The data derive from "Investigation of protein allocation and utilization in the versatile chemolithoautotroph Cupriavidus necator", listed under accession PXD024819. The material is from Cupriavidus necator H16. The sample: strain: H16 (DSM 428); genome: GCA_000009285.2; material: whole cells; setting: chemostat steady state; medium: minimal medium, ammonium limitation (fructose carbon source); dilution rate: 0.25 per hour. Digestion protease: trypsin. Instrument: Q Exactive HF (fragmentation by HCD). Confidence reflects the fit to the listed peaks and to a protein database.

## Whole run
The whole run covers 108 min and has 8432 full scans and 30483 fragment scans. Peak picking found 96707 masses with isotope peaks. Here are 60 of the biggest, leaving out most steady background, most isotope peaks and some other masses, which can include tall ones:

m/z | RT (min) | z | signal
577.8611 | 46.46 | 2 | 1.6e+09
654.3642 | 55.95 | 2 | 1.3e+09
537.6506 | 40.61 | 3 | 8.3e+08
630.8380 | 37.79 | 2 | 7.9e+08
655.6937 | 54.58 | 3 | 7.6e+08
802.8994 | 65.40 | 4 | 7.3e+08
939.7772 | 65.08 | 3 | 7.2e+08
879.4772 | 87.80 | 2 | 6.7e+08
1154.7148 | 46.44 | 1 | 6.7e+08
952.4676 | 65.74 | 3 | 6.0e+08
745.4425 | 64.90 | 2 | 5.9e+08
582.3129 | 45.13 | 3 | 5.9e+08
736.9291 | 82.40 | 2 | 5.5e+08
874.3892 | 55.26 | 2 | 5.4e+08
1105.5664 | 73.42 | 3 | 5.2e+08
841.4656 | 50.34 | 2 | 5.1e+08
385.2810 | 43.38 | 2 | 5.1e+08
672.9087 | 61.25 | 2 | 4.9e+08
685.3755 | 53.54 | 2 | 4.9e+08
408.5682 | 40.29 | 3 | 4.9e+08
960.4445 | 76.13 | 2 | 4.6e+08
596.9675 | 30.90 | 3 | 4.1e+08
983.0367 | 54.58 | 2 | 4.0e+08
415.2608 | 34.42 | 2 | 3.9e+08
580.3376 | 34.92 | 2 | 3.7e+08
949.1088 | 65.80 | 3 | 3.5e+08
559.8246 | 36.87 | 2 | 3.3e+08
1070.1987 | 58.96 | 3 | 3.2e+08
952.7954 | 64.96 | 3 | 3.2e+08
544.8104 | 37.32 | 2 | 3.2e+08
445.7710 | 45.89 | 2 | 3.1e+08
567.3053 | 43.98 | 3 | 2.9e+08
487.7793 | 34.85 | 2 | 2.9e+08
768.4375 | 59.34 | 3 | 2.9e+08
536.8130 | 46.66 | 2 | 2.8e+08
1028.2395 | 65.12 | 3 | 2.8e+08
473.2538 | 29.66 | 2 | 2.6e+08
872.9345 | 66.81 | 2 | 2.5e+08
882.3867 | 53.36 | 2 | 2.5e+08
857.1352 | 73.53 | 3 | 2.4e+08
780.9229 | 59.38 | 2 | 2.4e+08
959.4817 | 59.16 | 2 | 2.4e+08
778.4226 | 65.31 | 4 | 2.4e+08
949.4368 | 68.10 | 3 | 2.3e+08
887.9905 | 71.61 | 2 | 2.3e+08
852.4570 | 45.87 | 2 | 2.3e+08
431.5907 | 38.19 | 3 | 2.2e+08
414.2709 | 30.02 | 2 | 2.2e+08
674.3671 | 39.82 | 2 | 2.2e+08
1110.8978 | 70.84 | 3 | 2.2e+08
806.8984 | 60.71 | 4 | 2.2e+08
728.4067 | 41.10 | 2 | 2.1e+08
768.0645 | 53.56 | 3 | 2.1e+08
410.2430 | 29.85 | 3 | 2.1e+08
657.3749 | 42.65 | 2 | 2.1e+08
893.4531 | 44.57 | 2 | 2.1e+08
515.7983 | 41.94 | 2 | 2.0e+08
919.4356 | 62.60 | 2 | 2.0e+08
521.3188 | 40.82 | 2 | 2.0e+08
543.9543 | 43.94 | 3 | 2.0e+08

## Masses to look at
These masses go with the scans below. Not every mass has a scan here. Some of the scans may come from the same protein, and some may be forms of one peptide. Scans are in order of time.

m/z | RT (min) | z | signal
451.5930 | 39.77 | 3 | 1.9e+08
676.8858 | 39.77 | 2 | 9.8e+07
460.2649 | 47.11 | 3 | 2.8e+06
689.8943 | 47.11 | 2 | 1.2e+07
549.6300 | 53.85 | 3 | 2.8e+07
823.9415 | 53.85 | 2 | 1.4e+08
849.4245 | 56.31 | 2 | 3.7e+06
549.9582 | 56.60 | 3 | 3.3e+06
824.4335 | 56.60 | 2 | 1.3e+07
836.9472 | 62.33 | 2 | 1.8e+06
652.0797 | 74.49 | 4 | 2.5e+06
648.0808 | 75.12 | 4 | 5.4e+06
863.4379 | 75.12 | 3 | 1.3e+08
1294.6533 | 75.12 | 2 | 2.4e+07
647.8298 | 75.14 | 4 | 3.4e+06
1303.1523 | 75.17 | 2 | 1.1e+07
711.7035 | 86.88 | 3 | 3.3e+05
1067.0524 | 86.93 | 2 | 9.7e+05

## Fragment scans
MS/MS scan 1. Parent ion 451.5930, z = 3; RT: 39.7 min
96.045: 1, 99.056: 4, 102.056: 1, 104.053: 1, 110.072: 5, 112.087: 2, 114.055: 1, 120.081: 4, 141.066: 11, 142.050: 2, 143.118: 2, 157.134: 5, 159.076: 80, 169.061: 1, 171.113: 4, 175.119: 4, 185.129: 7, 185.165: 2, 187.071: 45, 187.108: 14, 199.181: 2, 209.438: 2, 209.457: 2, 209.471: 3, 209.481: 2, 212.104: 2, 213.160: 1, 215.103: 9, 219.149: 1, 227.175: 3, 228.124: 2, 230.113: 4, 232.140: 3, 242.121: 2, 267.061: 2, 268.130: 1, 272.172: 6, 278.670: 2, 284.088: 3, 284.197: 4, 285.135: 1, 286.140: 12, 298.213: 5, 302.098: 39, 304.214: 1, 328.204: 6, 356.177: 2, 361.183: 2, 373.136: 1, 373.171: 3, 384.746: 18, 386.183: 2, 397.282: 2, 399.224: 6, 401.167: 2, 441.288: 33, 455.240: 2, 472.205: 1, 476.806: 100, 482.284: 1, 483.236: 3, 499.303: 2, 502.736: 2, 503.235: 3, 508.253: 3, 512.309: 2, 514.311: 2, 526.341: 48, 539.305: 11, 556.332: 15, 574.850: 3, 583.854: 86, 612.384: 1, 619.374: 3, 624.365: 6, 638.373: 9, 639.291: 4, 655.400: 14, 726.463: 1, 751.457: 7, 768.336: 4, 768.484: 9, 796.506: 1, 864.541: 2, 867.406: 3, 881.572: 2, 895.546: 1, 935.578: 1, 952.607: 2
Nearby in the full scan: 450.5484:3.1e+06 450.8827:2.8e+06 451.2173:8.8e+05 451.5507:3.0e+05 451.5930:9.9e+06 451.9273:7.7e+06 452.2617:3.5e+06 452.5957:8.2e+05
Potential peptides: {"DADVALLVGARPR": "very strong"}
Marked peaks:
ion	m/z
y9 2+	476.806
y11 2+	583.854
a2	159.076
y10 2+	526.341
b2	187.071
b3	302.098
y8 2+	441.288
y7 2+	384.746
y5	556.332
y6	655.400
int DV-CO	187.108
int ADV	286.140
y5-NH3	539.305
y6-NH3	638.373
int DV	215.103
y7	768.484
int AL	185.129
y7-NH3	751.457
y6 2+	328.204
int DVAL	399.224
y2	272.172
int ALL	298.213
int AL-CO	157.134
int VAL	284.197
y1	175.119
int VA	171.113
b3-H2O	284.088
a4	373.171
y12 2+	619.374
y11-H2O 2+	574.850
int LL	227.175
b4	401.167
int LL-CO	199.181
y8	881.572
y5 2+	278.670
int VALL	397.282
imm. R-NH3	112.087
int VA-CO	143.118
int LV-CO	185.165
y8-NH3	864.541
y9	952.607
b5	472.205
y9-NH3	935.578
int LV	213.160
b2-H2O	169.061
y4-NH3	482.284
Another precursor seems to contribute: PTFHVEMFEGR, 3+, precursor 450.55. Ions: y2 232.140, y3 361.183, b4 483.236, y4 508.253, y5 639.291, y6 768.336, y7 867.406

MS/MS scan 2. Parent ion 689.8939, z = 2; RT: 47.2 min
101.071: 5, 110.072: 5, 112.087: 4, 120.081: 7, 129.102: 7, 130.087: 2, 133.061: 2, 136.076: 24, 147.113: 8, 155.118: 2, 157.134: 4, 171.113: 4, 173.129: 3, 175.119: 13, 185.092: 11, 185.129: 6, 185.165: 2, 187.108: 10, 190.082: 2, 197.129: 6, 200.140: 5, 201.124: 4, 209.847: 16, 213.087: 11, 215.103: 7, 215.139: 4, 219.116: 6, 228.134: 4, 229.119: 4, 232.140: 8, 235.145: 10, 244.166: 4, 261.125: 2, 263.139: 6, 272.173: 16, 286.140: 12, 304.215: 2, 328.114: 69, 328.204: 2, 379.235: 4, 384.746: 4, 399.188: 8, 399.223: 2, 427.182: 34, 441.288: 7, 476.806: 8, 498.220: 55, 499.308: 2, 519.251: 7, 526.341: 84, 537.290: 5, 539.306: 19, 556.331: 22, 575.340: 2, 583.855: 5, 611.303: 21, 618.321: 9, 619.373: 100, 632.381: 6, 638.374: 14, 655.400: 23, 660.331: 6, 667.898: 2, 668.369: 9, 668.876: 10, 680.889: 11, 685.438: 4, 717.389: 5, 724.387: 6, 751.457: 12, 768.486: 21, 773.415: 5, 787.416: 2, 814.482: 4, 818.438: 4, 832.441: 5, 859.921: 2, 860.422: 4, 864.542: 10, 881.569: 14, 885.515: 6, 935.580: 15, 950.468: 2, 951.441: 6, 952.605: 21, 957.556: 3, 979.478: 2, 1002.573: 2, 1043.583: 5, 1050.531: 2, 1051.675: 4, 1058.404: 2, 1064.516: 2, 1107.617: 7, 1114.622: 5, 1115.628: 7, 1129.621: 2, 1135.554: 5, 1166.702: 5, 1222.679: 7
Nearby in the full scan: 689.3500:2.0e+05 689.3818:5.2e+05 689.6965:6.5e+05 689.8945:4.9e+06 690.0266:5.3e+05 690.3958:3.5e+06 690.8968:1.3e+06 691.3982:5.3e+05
Against scan 1, this peptide measures about 26.02 Da heavier. The peaks in common include scan 1's y7 2+, y8, y8 2+, y9, y9 2+, y10 2+, y11 2+ and y12 2+. Moved by the same mass: that scan's b2 to 213.087, b3 to 328.114, b4 to 427.182, b5 to 498.220.
Potential peptides: {"[+26.0157]-DADVALLVGARPR": "strong"}
Marked peaks:
ion	m/z
y12 2+	619.373
y10 2+	526.341
b3	328.114
b5	498.220
b4	427.182
y6	655.400
y5	556.331
y9	952.605
y7	768.486
b6	611.303
y5-NH3	539.306
y2	272.173
y9-NH3	935.580
y8	881.569
y6-NH3	638.374
y1	175.119
y7-NH3	751.457
int ADV	286.140
a2	185.092
b2	213.087
precursor-H2O 2+	680.889
int DV-CO	187.108
y8-NH3	864.542
y9 2+	476.806
a4	399.188
b11	1107.617
int DV	215.103
y8 2+	441.288
b7	724.387
int AL	185.129
y11 2+	583.855
y11	1166.702
int AL-CO	157.134
y7 2+	384.746
int VGA	228.134
imm. R-NH3	112.087
int VA	171.113
y10	1051.675
y4	499.308
int DVAL	399.223
y6 2+	328.204
y11-NH3 2+	575.340

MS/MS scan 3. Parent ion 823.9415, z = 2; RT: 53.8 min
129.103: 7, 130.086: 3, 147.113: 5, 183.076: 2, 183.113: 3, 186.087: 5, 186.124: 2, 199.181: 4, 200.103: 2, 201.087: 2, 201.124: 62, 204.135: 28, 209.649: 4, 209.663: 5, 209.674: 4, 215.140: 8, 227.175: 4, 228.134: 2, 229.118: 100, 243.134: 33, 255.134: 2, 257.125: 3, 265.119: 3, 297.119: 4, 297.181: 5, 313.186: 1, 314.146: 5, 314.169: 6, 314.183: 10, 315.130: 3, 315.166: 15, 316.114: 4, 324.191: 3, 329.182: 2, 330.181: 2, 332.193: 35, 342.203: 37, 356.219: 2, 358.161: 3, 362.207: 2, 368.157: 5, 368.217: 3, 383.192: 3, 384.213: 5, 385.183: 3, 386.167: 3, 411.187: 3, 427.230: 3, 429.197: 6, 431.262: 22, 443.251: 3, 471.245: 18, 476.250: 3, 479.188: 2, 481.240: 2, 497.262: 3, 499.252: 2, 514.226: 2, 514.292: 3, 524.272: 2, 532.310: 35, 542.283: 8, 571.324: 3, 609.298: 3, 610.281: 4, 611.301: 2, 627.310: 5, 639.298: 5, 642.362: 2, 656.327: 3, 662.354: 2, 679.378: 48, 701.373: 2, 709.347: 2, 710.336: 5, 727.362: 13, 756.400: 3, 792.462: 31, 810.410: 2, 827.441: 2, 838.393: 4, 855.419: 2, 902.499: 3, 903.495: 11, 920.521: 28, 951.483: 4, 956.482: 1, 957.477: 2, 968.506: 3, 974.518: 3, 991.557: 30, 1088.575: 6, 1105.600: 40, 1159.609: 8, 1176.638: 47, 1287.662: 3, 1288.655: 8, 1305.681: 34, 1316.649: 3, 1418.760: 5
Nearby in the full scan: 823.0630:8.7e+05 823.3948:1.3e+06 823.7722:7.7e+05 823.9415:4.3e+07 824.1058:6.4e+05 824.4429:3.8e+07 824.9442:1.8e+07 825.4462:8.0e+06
Potential peptides: {"DLLEANAQIFTVQGK": "very strong"}
Marked peaks:
ion	m/z
b2	229.118
a2	201.124
y6	679.378
y11	1176.638
y10	1105.600
b3	342.203
y5	532.310
y3	332.193
y12	1305.681
int LE	243.134
y7	792.462
y9	991.557
y2	204.135
y8	920.521
y4	431.262
b4	471.245
y3-NH3	315.166
b7	727.362
y8-NH3	903.495
y3-H2O	314.183
int LE-CO	215.140
b5	542.283
y11-NH3	1159.609
y12-NH3	1288.655
y1-H2O	129.103
int LEA	314.169
y10-NH3	1088.575
y13	1418.760
y1	147.113
int AN	186.087
b6-NH3	639.298
b7-NH3	710.336
int NAQ	314.146
b8-NH3	838.393
int EAN-H2O	297.119
int LL	227.175
b9-NH3	951.483
int LL-CO	199.181
int NAQI	427.230
y12-H2O	1287.662
int EAN	315.130
b6	656.327
int ANAQ	385.183
b3-H2O	324.191
int ANA	257.125
a4	443.251
int FTVQ	476.250
b9	968.506
y1-NH3	130.086
int EANA	386.167
int IFT	362.207
int AQ	200.103
int LLE	356.219
int VQ	228.134
b8	855.419
y2-H2O	186.124
int TVQ	329.182
int EA	201.087
y6-NH3	662.354
y13-NH3 2+	701.373
b7-H2O	709.347
int EA-H2O	183.076
b5-H2O	524.272
int AQI	313.186

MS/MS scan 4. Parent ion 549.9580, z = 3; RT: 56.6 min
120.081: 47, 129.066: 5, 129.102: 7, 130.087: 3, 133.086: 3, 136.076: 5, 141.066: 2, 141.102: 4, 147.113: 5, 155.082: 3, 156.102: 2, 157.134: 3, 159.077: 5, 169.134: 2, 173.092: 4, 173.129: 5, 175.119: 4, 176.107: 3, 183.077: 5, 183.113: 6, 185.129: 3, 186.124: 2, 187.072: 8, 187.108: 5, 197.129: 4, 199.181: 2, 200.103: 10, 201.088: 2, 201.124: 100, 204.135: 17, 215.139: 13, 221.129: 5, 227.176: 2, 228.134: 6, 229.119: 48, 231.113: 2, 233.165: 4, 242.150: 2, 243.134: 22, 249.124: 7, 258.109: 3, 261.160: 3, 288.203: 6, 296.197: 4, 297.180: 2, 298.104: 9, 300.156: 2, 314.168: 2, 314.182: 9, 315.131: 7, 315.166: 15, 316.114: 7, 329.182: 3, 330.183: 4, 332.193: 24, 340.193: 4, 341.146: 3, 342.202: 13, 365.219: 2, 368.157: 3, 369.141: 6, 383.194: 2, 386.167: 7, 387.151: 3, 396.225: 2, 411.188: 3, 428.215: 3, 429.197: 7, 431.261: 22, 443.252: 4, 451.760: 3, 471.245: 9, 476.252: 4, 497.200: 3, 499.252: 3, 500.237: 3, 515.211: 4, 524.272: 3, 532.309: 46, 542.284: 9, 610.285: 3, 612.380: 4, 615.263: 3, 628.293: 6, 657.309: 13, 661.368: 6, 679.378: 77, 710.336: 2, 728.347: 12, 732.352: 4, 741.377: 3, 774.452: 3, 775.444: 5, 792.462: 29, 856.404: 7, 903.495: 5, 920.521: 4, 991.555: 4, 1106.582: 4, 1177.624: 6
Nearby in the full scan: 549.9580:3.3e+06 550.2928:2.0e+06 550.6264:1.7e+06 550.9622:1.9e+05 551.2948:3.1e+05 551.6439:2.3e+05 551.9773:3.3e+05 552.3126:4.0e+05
Against scan 3, this peptide measures about 0.98 Da heavier. Shared peaks include that scan's y2, y3, y4, y5, y6, y7, y8 and y9. Shifted by that mass: that scan's b6 to 657.309, b7 to 728.347, b8 to 856.404, y10 to 1106.582, y11 to 1177.624.
Potential peptides: {"DLLEAN[+0.9840]AQIFTVQGK": "very strong"}
Marked peaks:
ion	m/z
a2	201.124
y6	679.378
b2	229.119
imm. F	120.081
y5	532.309
y7	792.462
y3	332.193
int LE	243.134
y4	431.261
y2	204.135
y3-NH3	315.166
b6	657.309
b3	342.202
int LE-CO	215.139
b7	728.347
int AQ	200.103
b4	471.245
b5	542.284
y3-H2O	314.182
int EAN[+0.9840]-H2O	298.104
int AN[+0.9840]	187.072
int LEAN[+0.9840]	429.197
y1-H2O	129.102
int EAN[+0.9840]	316.114
int FT	249.124
b8	856.404
int N[+0.9840]AQ	315.131
int AN[+0.9840]AQ	386.167
y6-H2O	661.368
y11	1177.624
int VQ	228.134
y2-NH3	187.108
y1	147.113
y8-NH3	903.495
int AN[+0.9840]-CO	159.077
int EA-H2O	183.077
int FT-CO	221.129
int IF-CO	233.165
y8	920.521
y10	1106.582
y6 2+	340.193
int EA-CO	173.092
y9	991.555
int FTVQ	476.252
a4	443.252
y7-H2O	774.452
y8-H2O 2+	451.760
int EAN[+0.9840]A	387.151
int IF	261.160
int AN[+0.9840]A	258.109
int TVQ	329.182
int N[+0.9840]AQI	428.215
y1-NH3	130.087
b5-H2O	524.272
int EA	201.088
int FT-H2O	231.113
y2-H2O	186.124
b7-H2O	710.336
int LL-CO	199.181
int LL	227.176
int QI	242.150

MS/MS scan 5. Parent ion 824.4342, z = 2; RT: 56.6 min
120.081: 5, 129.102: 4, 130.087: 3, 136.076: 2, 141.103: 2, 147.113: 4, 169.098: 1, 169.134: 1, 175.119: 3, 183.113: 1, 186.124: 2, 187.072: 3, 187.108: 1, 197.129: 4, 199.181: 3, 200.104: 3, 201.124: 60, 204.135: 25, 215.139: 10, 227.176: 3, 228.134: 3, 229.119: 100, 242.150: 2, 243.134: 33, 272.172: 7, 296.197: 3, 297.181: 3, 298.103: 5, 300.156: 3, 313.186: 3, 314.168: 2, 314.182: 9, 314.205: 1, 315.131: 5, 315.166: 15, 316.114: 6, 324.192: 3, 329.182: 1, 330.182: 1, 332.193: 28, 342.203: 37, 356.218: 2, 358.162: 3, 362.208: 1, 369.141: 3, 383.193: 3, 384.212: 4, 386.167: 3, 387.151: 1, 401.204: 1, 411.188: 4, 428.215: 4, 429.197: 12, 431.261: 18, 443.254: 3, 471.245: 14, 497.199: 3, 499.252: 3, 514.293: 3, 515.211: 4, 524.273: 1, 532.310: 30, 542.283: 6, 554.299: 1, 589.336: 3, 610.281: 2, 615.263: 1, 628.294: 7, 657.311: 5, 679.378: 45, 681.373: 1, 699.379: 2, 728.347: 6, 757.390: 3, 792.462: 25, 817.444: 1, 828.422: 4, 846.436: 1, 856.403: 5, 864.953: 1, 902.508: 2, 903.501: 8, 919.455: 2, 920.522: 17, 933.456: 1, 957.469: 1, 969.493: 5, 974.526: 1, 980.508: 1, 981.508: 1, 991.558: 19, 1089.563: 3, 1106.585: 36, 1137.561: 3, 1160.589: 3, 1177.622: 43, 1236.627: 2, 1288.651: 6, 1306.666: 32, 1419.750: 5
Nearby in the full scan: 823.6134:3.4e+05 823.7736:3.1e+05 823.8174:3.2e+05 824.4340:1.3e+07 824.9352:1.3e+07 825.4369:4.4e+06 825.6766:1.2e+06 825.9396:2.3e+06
The same neutral mass as scan 4, in a different charge state and at about the same time. Recurring here: that scan's y4, y5, y6, y7, y8, y9, y10 and y11.
Potential peptides: {"DLLEAN[+0.9840]AQIFTVQGK": "very strong"}
Marked peaks:
ion	m/z
b2	229.119
a2	201.124
y6	679.378
y11	1177.622
b3	342.203
y10	1106.585
int LE	243.134
y12	1306.666
y5	532.310
y3	332.193
y2	204.135
y7	792.462
y9	991.558
y4	431.261
y8	920.522
y3-NH3	315.166
b4	471.245
int LEAN[+0.9840]	429.197
int LE-CO	215.139
y3-H2O	314.182
y8-NH3	903.501
b5	542.283
b7	728.347
y12-H2O	1288.651
int EAN[+0.9840]	316.114
imm. F	120.081
y13	1419.750
b8	856.403
b9	969.493
int N[+0.9840]AQ	315.131
int EAN[+0.9840]-H2O	298.103
b6	657.311
y1	147.113
y1-H2O	129.102
int N[+0.9840]AQI	428.215
y10-NH3	1089.563
int AN[+0.9840]AQ	386.167
y1-NH3	130.087
y11-NH3	1160.589
int LL	227.176
int AN[+0.9840]	187.072
int AQ	200.104
int LL-CO	199.181
int VQ	228.134
int AQI	313.186
b3-H2O	324.192
y2-H2O	186.124
int QI	242.150
int LLE	356.218
y8-H2O	902.508
int IFT	362.208
y2-NH3	187.108
b5-H2O	524.273
a3	314.205
int TVQ	329.182
int EAN[+0.9840]A	387.151
y9-NH3	974.526

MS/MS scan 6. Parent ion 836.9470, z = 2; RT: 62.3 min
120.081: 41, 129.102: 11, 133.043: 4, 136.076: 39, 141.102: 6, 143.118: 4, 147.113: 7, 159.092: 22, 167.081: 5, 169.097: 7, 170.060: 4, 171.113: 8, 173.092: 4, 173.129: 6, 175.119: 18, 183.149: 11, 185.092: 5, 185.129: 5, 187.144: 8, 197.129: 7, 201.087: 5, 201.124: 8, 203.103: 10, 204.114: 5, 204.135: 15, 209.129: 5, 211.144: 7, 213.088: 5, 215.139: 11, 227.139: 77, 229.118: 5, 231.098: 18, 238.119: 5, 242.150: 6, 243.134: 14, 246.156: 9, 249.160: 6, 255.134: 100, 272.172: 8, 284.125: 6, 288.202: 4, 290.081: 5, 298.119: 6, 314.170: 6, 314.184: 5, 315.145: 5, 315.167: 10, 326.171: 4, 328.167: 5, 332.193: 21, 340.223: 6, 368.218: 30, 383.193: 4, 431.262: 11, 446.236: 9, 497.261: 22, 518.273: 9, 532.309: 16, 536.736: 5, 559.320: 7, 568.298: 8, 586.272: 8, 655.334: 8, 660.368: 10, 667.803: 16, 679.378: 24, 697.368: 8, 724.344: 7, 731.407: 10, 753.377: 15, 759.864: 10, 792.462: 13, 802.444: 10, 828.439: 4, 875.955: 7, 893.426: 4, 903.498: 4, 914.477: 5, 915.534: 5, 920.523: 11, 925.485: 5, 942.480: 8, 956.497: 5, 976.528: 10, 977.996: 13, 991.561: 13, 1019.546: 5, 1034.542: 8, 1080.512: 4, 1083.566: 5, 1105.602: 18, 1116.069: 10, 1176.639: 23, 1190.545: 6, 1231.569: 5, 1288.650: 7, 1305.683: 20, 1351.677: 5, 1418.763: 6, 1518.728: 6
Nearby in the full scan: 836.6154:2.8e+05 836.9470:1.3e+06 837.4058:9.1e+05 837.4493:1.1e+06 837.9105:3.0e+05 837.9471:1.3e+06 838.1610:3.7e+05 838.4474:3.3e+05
Compared with scan 3, this peptide measures about 26.01 Da heavier. The peaks in common include scan 3's y6, y7, y8, y9, y10, y11, y12 and y13. Moved by the same mass: scan 3's b2 to 255.134, b3 to 368.218, b4 to 497.261, b5 to 568.298, b7 to 753.377.
Potential peptides: {"[+26.0157]-DLLEANAQIFTVQGK": "strong"}
Marked peaks:
ion	m/z
b2	255.134
a2	227.139
imm. F	120.081
b3	368.218
y6	679.378
y11	1176.639
b4	497.261
y3	332.193
y12	1305.683
y10	1105.602
y5	532.309
y2	204.135
b7	753.377
int LE	243.134
y7	792.462
y9	991.561
y1-H2O	129.102
int LE-CO	215.139
y4	431.262
y8	920.523
y3-NH3	315.167
b5	568.298
int TV	201.124
y1	147.113
y12-NH3	1288.650
int TV-CO	173.129
a3	340.223
y13	1418.763
int LEA	314.170
int QI	242.150
y3-H2O	314.184
int EA	201.087
y8-NH3	903.498
precursor-NH3 2+	828.439
int EA-CO	173.092

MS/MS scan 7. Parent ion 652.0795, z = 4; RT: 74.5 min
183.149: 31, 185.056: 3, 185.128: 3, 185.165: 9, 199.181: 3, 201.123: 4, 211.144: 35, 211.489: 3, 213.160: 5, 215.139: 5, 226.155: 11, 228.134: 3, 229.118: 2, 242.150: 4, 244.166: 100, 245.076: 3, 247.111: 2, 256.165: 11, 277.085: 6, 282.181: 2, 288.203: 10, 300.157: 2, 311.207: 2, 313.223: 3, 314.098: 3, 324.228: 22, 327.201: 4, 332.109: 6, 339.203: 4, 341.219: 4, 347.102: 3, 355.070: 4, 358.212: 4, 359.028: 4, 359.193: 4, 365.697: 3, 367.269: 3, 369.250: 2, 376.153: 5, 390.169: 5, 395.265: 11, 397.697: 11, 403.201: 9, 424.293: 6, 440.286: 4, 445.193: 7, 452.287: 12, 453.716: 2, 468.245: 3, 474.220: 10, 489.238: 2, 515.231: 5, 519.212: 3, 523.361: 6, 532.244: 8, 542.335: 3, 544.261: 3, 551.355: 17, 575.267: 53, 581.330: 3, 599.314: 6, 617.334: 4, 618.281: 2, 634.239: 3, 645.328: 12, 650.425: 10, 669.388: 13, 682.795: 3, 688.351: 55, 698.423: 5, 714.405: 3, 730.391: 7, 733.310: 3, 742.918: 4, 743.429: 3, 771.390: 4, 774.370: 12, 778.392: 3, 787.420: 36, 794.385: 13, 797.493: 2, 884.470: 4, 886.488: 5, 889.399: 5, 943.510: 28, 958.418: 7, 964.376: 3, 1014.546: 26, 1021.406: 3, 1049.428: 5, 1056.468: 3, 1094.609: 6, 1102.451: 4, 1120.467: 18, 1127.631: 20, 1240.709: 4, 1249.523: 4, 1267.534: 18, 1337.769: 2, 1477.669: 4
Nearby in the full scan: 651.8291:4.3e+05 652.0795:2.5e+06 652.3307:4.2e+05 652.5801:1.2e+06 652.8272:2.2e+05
Potential peptides: {"GVVM[+15.9949]ELEDC[+57.0215]AFPLLAGVVITDDPK at M+1": "very strong"}
Marked peaks:
ion	m/z
y2	244.166
y6	688.351
y5	575.267
y7	787.420
int PL	211.144
int PL-CO	183.149
y9	943.510
y10	1014.546
int PLL	324.228
y11	1127.631
b10	1120.467
b11	1267.534
int PLLAGV	551.355
y13 2+	669.388
int PLLAG	452.287
b6	645.328
b7	774.370
b3	256.165
int PLLA	395.265
y2-H2O	226.155
y4	474.220
b4	403.201
int VI-CO	185.165
b5	532.244
int ITDD	445.193
int M[+15.9949]E	277.085
int TDD	332.109
y8	886.488
int VM[+15.9949]E	376.153
b9	1049.428
int VI	213.160
b8	889.399
int M[+15.9949]EL	390.169
int IT	215.139
y12	1240.709
int LAG	242.150
b10-H2O	1102.451
b11-H2O	1249.523
a6	617.334
y3	359.193
b13	1477.669
b4-CH4SO	339.203
int FPL	358.212
y14 2+	742.918
int AGVV	327.201
int LAGV	341.219
b10-CH4SO	1056.468
b6-CH4SO	581.330
int LA	185.128
int DC[+57.0215]A	347.102
int AGV	228.134
int M[+15.9949]ELE	519.212
b5-CH4SO	468.245
int ED	245.076
int TDD-H2O	314.098
y13	1337.769
int VM[+15.9949]EL	489.238
int VM[+15.9949]	247.111
int GVVI	369.250

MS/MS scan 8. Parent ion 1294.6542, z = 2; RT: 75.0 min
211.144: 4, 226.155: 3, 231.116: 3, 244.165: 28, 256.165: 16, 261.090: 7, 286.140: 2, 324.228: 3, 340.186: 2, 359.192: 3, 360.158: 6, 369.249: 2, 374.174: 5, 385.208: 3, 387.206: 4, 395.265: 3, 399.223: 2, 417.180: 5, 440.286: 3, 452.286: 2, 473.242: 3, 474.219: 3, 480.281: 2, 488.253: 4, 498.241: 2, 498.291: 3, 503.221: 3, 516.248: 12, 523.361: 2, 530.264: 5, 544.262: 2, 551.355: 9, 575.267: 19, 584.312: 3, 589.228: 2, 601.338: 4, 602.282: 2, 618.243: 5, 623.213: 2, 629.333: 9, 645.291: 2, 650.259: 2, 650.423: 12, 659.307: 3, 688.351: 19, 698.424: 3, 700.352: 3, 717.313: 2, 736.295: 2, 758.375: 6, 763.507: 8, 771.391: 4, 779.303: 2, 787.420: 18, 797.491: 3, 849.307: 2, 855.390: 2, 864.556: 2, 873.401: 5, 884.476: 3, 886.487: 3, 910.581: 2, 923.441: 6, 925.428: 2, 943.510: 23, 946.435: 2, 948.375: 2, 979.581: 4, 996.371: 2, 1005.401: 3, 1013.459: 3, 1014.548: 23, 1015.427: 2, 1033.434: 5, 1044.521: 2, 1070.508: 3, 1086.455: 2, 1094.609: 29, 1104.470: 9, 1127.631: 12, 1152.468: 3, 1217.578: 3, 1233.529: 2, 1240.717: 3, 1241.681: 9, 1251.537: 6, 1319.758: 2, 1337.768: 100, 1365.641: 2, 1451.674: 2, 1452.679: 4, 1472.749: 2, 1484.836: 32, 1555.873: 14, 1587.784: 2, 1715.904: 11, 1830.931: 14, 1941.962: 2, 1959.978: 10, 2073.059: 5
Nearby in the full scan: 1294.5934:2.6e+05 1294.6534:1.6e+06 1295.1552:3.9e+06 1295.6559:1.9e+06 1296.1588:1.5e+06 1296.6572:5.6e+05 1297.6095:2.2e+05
Potential peptides: {"GVVMELEDC[+57.0215]AFPLLAGVVITDDPK": "very strong"}
Marked peaks:
ion	m/z
y13	1337.768
y14	1484.836
y2	244.165
y10	1014.548
y9	943.510
y5	575.267
y6	688.351
y7	787.420
b3	256.165
y15	1555.873
y17	1830.931
b5	516.248
y11	1127.631
y16	1715.904
y18	1959.978
b6	629.333
b10	1104.470
int PLLAGV	551.355
int ME	261.090
b7	758.375
int VME	360.158
b11	1251.537
int MEL	374.174
b8	873.401
y19	2073.059
b9	1033.434
b4	387.206
int PL	211.144
a5	488.253
a6	601.338
int VM	231.116
y8	886.487
y12	1240.717
y4	474.219
int PLL	324.228
y2-H2O	226.155
int PLLA	395.265
y3	359.192
int VMEL	473.242
y13-H2O	1319.758
int PLLAG	452.286
b10-H2O	1086.455
b8-H2O	855.390
b9-H2O	1015.427
b5-H2O	498.241
b11-H2O	1233.529
y18-H2O	1941.962
int GVVI	369.249

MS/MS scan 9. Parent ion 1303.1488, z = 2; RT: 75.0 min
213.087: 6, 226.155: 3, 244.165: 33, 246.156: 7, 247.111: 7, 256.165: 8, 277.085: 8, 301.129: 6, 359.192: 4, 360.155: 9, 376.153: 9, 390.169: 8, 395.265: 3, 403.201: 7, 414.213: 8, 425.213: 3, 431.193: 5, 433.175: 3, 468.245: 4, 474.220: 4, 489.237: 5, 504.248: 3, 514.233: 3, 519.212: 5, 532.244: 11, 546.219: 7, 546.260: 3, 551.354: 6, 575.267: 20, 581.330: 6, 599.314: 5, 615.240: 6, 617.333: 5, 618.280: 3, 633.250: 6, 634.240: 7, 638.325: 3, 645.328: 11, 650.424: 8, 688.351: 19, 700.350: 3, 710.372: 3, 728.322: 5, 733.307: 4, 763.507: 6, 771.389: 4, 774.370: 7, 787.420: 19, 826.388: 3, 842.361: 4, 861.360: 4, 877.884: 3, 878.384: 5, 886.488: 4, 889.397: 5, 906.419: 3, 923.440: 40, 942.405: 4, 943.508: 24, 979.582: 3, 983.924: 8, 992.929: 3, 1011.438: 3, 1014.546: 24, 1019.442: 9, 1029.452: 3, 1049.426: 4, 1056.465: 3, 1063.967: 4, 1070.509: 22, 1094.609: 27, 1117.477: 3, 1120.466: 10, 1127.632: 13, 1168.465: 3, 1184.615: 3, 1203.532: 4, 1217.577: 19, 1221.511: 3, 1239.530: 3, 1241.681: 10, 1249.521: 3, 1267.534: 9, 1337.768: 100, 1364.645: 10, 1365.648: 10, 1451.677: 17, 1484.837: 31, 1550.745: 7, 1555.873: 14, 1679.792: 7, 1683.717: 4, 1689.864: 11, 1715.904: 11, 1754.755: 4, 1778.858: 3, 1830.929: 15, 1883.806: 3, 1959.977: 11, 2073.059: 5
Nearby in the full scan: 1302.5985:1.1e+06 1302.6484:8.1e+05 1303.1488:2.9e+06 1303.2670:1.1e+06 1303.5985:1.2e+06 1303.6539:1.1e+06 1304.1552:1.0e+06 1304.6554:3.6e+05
Potential peptides: {"GVVM[+15.9949]ELEDC[+57.0215]AFPLLAGVVITDDPK at M+1": "very strong"}
Marked peaks:
ion	m/z
y13	1337.768
y2	244.165
y14	1484.837
y10	1014.546
y9	943.508
y5	575.267
y6	688.351
y7	787.420
y17	1830.929
y15	1555.873
y11	1127.632
y16	1715.904
y18	1959.977
b6	645.328
b5	532.244
b10	1120.466
b11	1267.534
int VM[+15.9949]E	376.153
int M[+15.9949]E	277.085
b3	256.165
int M[+15.9949]EL	390.169
b7	774.370
b4	403.201
int VM[+15.9949]	247.111
int PLLAGV	551.354
b6-CH4SO	581.330
int DP	213.087
a6	617.333
b8	889.397
int VM[+15.9949]EL	489.237
y19	2073.059
int M[+15.9949]ELE	519.212
b11-CH4SO	1203.532
y4	474.220
b5-CH4SO	468.245
b9	1049.426
y3	359.192
y8	886.488
b10-CH4SO	1056.465
a11	1239.530
y2-H2O	226.155
b7-CH4SO	710.372
b11-H2O	1249.521
int PLLA	395.265
b5-H2O	514.233
a5	504.248

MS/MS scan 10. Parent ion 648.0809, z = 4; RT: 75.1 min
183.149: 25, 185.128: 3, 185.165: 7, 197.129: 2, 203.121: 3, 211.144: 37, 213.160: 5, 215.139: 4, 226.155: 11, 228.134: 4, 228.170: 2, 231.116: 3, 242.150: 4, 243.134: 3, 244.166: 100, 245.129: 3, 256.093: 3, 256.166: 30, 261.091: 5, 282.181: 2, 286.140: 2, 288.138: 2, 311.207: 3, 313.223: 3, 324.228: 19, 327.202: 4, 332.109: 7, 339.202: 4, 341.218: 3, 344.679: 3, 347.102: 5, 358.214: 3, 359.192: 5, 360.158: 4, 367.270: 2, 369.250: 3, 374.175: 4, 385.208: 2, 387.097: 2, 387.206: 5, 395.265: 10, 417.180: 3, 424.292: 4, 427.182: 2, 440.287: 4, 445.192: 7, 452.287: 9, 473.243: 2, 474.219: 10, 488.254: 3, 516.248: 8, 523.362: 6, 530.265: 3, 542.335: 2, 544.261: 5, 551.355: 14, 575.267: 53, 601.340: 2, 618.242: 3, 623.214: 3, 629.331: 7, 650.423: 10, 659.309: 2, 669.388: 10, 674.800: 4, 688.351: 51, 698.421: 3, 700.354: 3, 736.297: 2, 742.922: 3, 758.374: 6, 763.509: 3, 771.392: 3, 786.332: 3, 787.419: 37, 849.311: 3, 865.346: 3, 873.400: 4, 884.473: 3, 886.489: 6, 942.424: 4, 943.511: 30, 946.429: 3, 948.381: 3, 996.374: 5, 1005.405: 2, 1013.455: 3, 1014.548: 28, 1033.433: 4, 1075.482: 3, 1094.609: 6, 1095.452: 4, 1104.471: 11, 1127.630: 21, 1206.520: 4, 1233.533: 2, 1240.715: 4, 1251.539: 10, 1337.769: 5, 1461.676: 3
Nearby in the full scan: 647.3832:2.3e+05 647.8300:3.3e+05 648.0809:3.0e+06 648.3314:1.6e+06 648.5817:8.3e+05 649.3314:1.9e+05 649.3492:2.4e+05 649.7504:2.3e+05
Potential peptides: {"GVVMELEDC[+57.0215]AFPLLAGVVITDDPK at M+1": "very strong"}
Marked peaks:
ion	m/z
y2	244.166
y5	575.267
y6	688.351
int PL	211.144
y7	787.419
b3	256.166
y9	943.511
y10	1014.548
int PL-CO	183.149
y11	1127.630
int PLL	324.228
int PLLAGV	551.355
b10	1104.471
y2-H2O	226.155
y13 2+	669.388
y4	474.219
b11	1251.539
int PLLA	395.265
int PLLAG	452.287
b5	516.248
b6	629.331
int TDD	332.109
int VI-CO	185.165
int ITDD	445.192
b7	758.374
y8	886.489
int DC[+57.0215]A	347.102
y3	359.192
int ME	261.091
y13	1337.769
b4	387.206
int VI	213.160
int VME	360.158
int IT	215.139
int AGVV	327.202
y12	1240.715
int AGV	228.134
b9	1033.433
b8	873.400
int MEL	374.175
int LAG	242.150
int LAGV	341.218
b13	1461.676
int EL	243.134
int FPL	358.214
y6 2+	344.679
a5	488.254
int VM-CO	203.121
int LA	185.128
y14 2+	742.922
int GVVI	369.250
int VM	231.116
int FP	245.129
a6	601.340
y5 2+	288.138
int VMEL	473.243
a3	228.170
b11-H2O	1233.533
int IT-H2O	197.129
y7-H2O 2+	385.208

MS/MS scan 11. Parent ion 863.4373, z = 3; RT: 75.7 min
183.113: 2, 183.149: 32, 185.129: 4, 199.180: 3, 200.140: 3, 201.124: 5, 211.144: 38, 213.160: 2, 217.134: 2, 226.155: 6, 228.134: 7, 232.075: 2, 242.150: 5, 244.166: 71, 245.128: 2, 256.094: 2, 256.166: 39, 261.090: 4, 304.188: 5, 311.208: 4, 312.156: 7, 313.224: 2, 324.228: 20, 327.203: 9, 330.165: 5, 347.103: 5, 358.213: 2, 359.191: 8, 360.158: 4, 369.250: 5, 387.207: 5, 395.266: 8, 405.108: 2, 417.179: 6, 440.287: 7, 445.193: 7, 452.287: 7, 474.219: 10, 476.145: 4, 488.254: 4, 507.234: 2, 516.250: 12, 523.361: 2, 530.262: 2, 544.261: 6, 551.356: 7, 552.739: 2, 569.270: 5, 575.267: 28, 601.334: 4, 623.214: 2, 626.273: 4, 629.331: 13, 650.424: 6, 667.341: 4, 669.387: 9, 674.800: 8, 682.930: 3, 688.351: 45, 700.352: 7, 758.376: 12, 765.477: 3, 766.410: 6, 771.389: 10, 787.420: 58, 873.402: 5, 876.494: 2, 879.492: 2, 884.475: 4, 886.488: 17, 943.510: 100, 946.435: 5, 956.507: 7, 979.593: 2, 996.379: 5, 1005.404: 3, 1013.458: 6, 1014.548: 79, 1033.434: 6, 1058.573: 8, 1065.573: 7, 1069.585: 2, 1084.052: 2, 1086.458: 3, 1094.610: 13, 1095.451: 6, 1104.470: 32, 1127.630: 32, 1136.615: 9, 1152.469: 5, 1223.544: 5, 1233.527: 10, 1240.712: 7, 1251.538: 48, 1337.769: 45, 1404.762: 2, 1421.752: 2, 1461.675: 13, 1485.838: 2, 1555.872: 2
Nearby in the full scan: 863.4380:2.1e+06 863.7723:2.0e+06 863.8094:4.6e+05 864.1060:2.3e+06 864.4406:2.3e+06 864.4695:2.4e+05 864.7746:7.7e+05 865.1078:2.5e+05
Same neutral mass as scan 8, in a different charge state. The peaks in common include that scan's y7, y8, y9, y10, y11, y12, y13 and y15.
Potential peptides: {"GVVMELEDC[+57.0215]AFPLLAGVVITDDPK": "very strong"}
Marked peaks:
ion	m/z
y9	943.510
y10	1014.548
y2	244.166
y7	787.420
b11	1251.538
y13	1337.769
y6	688.351
b3	256.166
int PL	211.144
int PL-CO	183.149
y11	1127.630
b10	1104.470
y5	575.267
int PLL	324.228
y8	886.488
b13	1461.675
b6	629.331
b5	516.250
b7	758.376
b11-H2O	1233.527
y4	474.219
int AGVV	327.203
y13 2+	669.387
int PLLA	395.266
y3	359.191
y12	1240.712
int AGV	228.134
int ITD-H2O	312.156
int PLLAG	452.287
int ITDD	445.193
int PLLAGV	551.356
y2-H2O	226.155
b9	1033.434
a11	1223.544
b8	873.402
int LAG	242.150
int ITD	330.165
int DC[+57.0215]A	347.103
int GVVI	369.250
b4	387.207
int EDC[+57.0215]A	476.145
int ME	261.090
int LA	185.129
a5	488.254
int VME	360.158
a6	601.334
b10-H2O	1086.458
int VI	213.160
int FPL	358.213
y15	1555.872
int FP-CO	217.134
int C[+57.0215]A	232.075
int FP	245.128
int EDC[+57.0215]	405.108

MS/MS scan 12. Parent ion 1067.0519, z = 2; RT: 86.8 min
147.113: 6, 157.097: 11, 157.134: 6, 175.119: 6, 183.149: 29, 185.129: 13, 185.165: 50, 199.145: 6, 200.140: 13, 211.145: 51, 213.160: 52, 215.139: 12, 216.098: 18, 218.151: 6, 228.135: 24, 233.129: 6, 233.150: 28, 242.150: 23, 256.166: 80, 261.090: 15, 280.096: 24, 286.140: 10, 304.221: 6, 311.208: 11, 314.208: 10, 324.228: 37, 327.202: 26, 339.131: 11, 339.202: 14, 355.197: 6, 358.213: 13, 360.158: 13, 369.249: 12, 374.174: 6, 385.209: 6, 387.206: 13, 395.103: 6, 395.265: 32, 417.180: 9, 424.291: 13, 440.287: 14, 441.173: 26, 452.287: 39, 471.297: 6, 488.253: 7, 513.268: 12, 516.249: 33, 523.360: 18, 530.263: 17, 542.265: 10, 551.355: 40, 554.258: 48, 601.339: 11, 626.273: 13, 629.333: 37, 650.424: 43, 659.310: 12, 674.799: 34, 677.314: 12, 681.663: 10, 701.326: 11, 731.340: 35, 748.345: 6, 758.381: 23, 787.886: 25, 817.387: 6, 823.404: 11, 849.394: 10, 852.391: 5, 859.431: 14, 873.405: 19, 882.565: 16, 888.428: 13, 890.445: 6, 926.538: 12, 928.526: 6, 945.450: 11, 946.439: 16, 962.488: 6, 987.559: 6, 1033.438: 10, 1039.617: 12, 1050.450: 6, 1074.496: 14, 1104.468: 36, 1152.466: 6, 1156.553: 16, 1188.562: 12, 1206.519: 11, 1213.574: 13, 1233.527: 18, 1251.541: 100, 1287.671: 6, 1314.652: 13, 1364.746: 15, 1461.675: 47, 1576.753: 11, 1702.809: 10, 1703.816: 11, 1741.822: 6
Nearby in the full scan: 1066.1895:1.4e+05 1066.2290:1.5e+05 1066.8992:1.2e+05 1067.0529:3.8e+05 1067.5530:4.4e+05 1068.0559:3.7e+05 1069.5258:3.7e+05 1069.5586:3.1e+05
Compared with scan 11, the neutral mass is about 455.20 Da lighter. The peaks in common include scan 11's b5, b6, b7, b8, b9, b10, b11 and b13. Shifted by that mass: scan 11's y6 to 233.150 (y2 here), y13 to 882.565 (y9 here).
Potential peptides: {"GVVMELEDC[+57.0215]AFPLLAGVVIT": "very strong"}
Marked peaks:
ion	m/z
b11	1251.541
b3	256.166
b13	1461.675
int PLLAGV	551.355
int PLLAG	452.287
b6	629.333
int PLL	324.228
b10	1104.468
b5	516.249
int PLLA	395.265
y2	233.150
int AGVV	327.202
int AGV	228.135
b7	758.381
int LAG	242.150
b8	873.405
b11-H2O	1233.527
y9	882.565
b4	387.206
int VME	360.158
int FPL	358.213
int GVVI	369.249
y2-H2O	215.139
a6	601.339
b16 isotope	1703.816
b2	157.097
y3-H2O	314.208
b9	1033.438
b16	1702.809
a5	488.253
int FPLL	471.297
int MEL	374.174

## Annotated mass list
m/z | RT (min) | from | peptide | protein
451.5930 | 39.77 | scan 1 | DADVALLVGARPR | mdh
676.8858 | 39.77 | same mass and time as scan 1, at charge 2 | DADVALLVGARPR | mdh
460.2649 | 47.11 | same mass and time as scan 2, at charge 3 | [+26.0157]-DADVALLVGARPR | mdh
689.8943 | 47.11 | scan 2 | [+26.0157]-DADVALLVGARPR | mdh
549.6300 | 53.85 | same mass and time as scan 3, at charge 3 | DLLEANAQIFTVQGK | mdh
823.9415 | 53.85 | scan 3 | DLLEANAQIFTVQGK | mdh
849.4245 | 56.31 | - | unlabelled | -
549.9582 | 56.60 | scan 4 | DLLEAN[+0.9840]AQIFTVQGK | mdh
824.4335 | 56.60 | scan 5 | DLLEAN[+0.9840]AQIFTVQGK | mdh
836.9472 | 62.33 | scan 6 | [+26.0157]-DLLEANAQIFTVQGK | mdh
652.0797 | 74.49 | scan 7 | GVVM[+15.9949]ELEDC[+57.0215]AFPLLAGVVITDDPK at M+1 | mdh
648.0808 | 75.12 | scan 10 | GVVMELEDC[+57.0215]AFPLLAGVVITDDPK at M+1 | mdh
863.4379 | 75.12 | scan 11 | GVVMELEDC[+57.0215]AFPLLAGVVITDDPK | mdh
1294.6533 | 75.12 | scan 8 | GVVMELEDC[+57.0215]AFPLLAGVVITDDPK | mdh
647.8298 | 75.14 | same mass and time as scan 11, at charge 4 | GVVMELEDC[+57.0215]AFPLLAGVVITDDPK | mdh
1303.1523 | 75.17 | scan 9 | GVVM[+15.9949]ELEDC[+57.0215]AFPLLAGVVITDDPK at M+1 | mdh
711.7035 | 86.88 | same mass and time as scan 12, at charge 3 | GVVMELEDC[+57.0215]AFPLLAGVVIT | mdh
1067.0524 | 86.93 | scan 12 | GVVMELEDC[+57.0215]AFPLLAGVVIT | mdh

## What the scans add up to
- Scans 1, 2, 3, 4, 5, 6, 7, 8, 9, 10, 11 and 12: 4 peptides of Malate dehydrogenase (mdh, Q0K8F5). These scans cover residues 53-76, 81-93 and 101-115 of its 327 residues.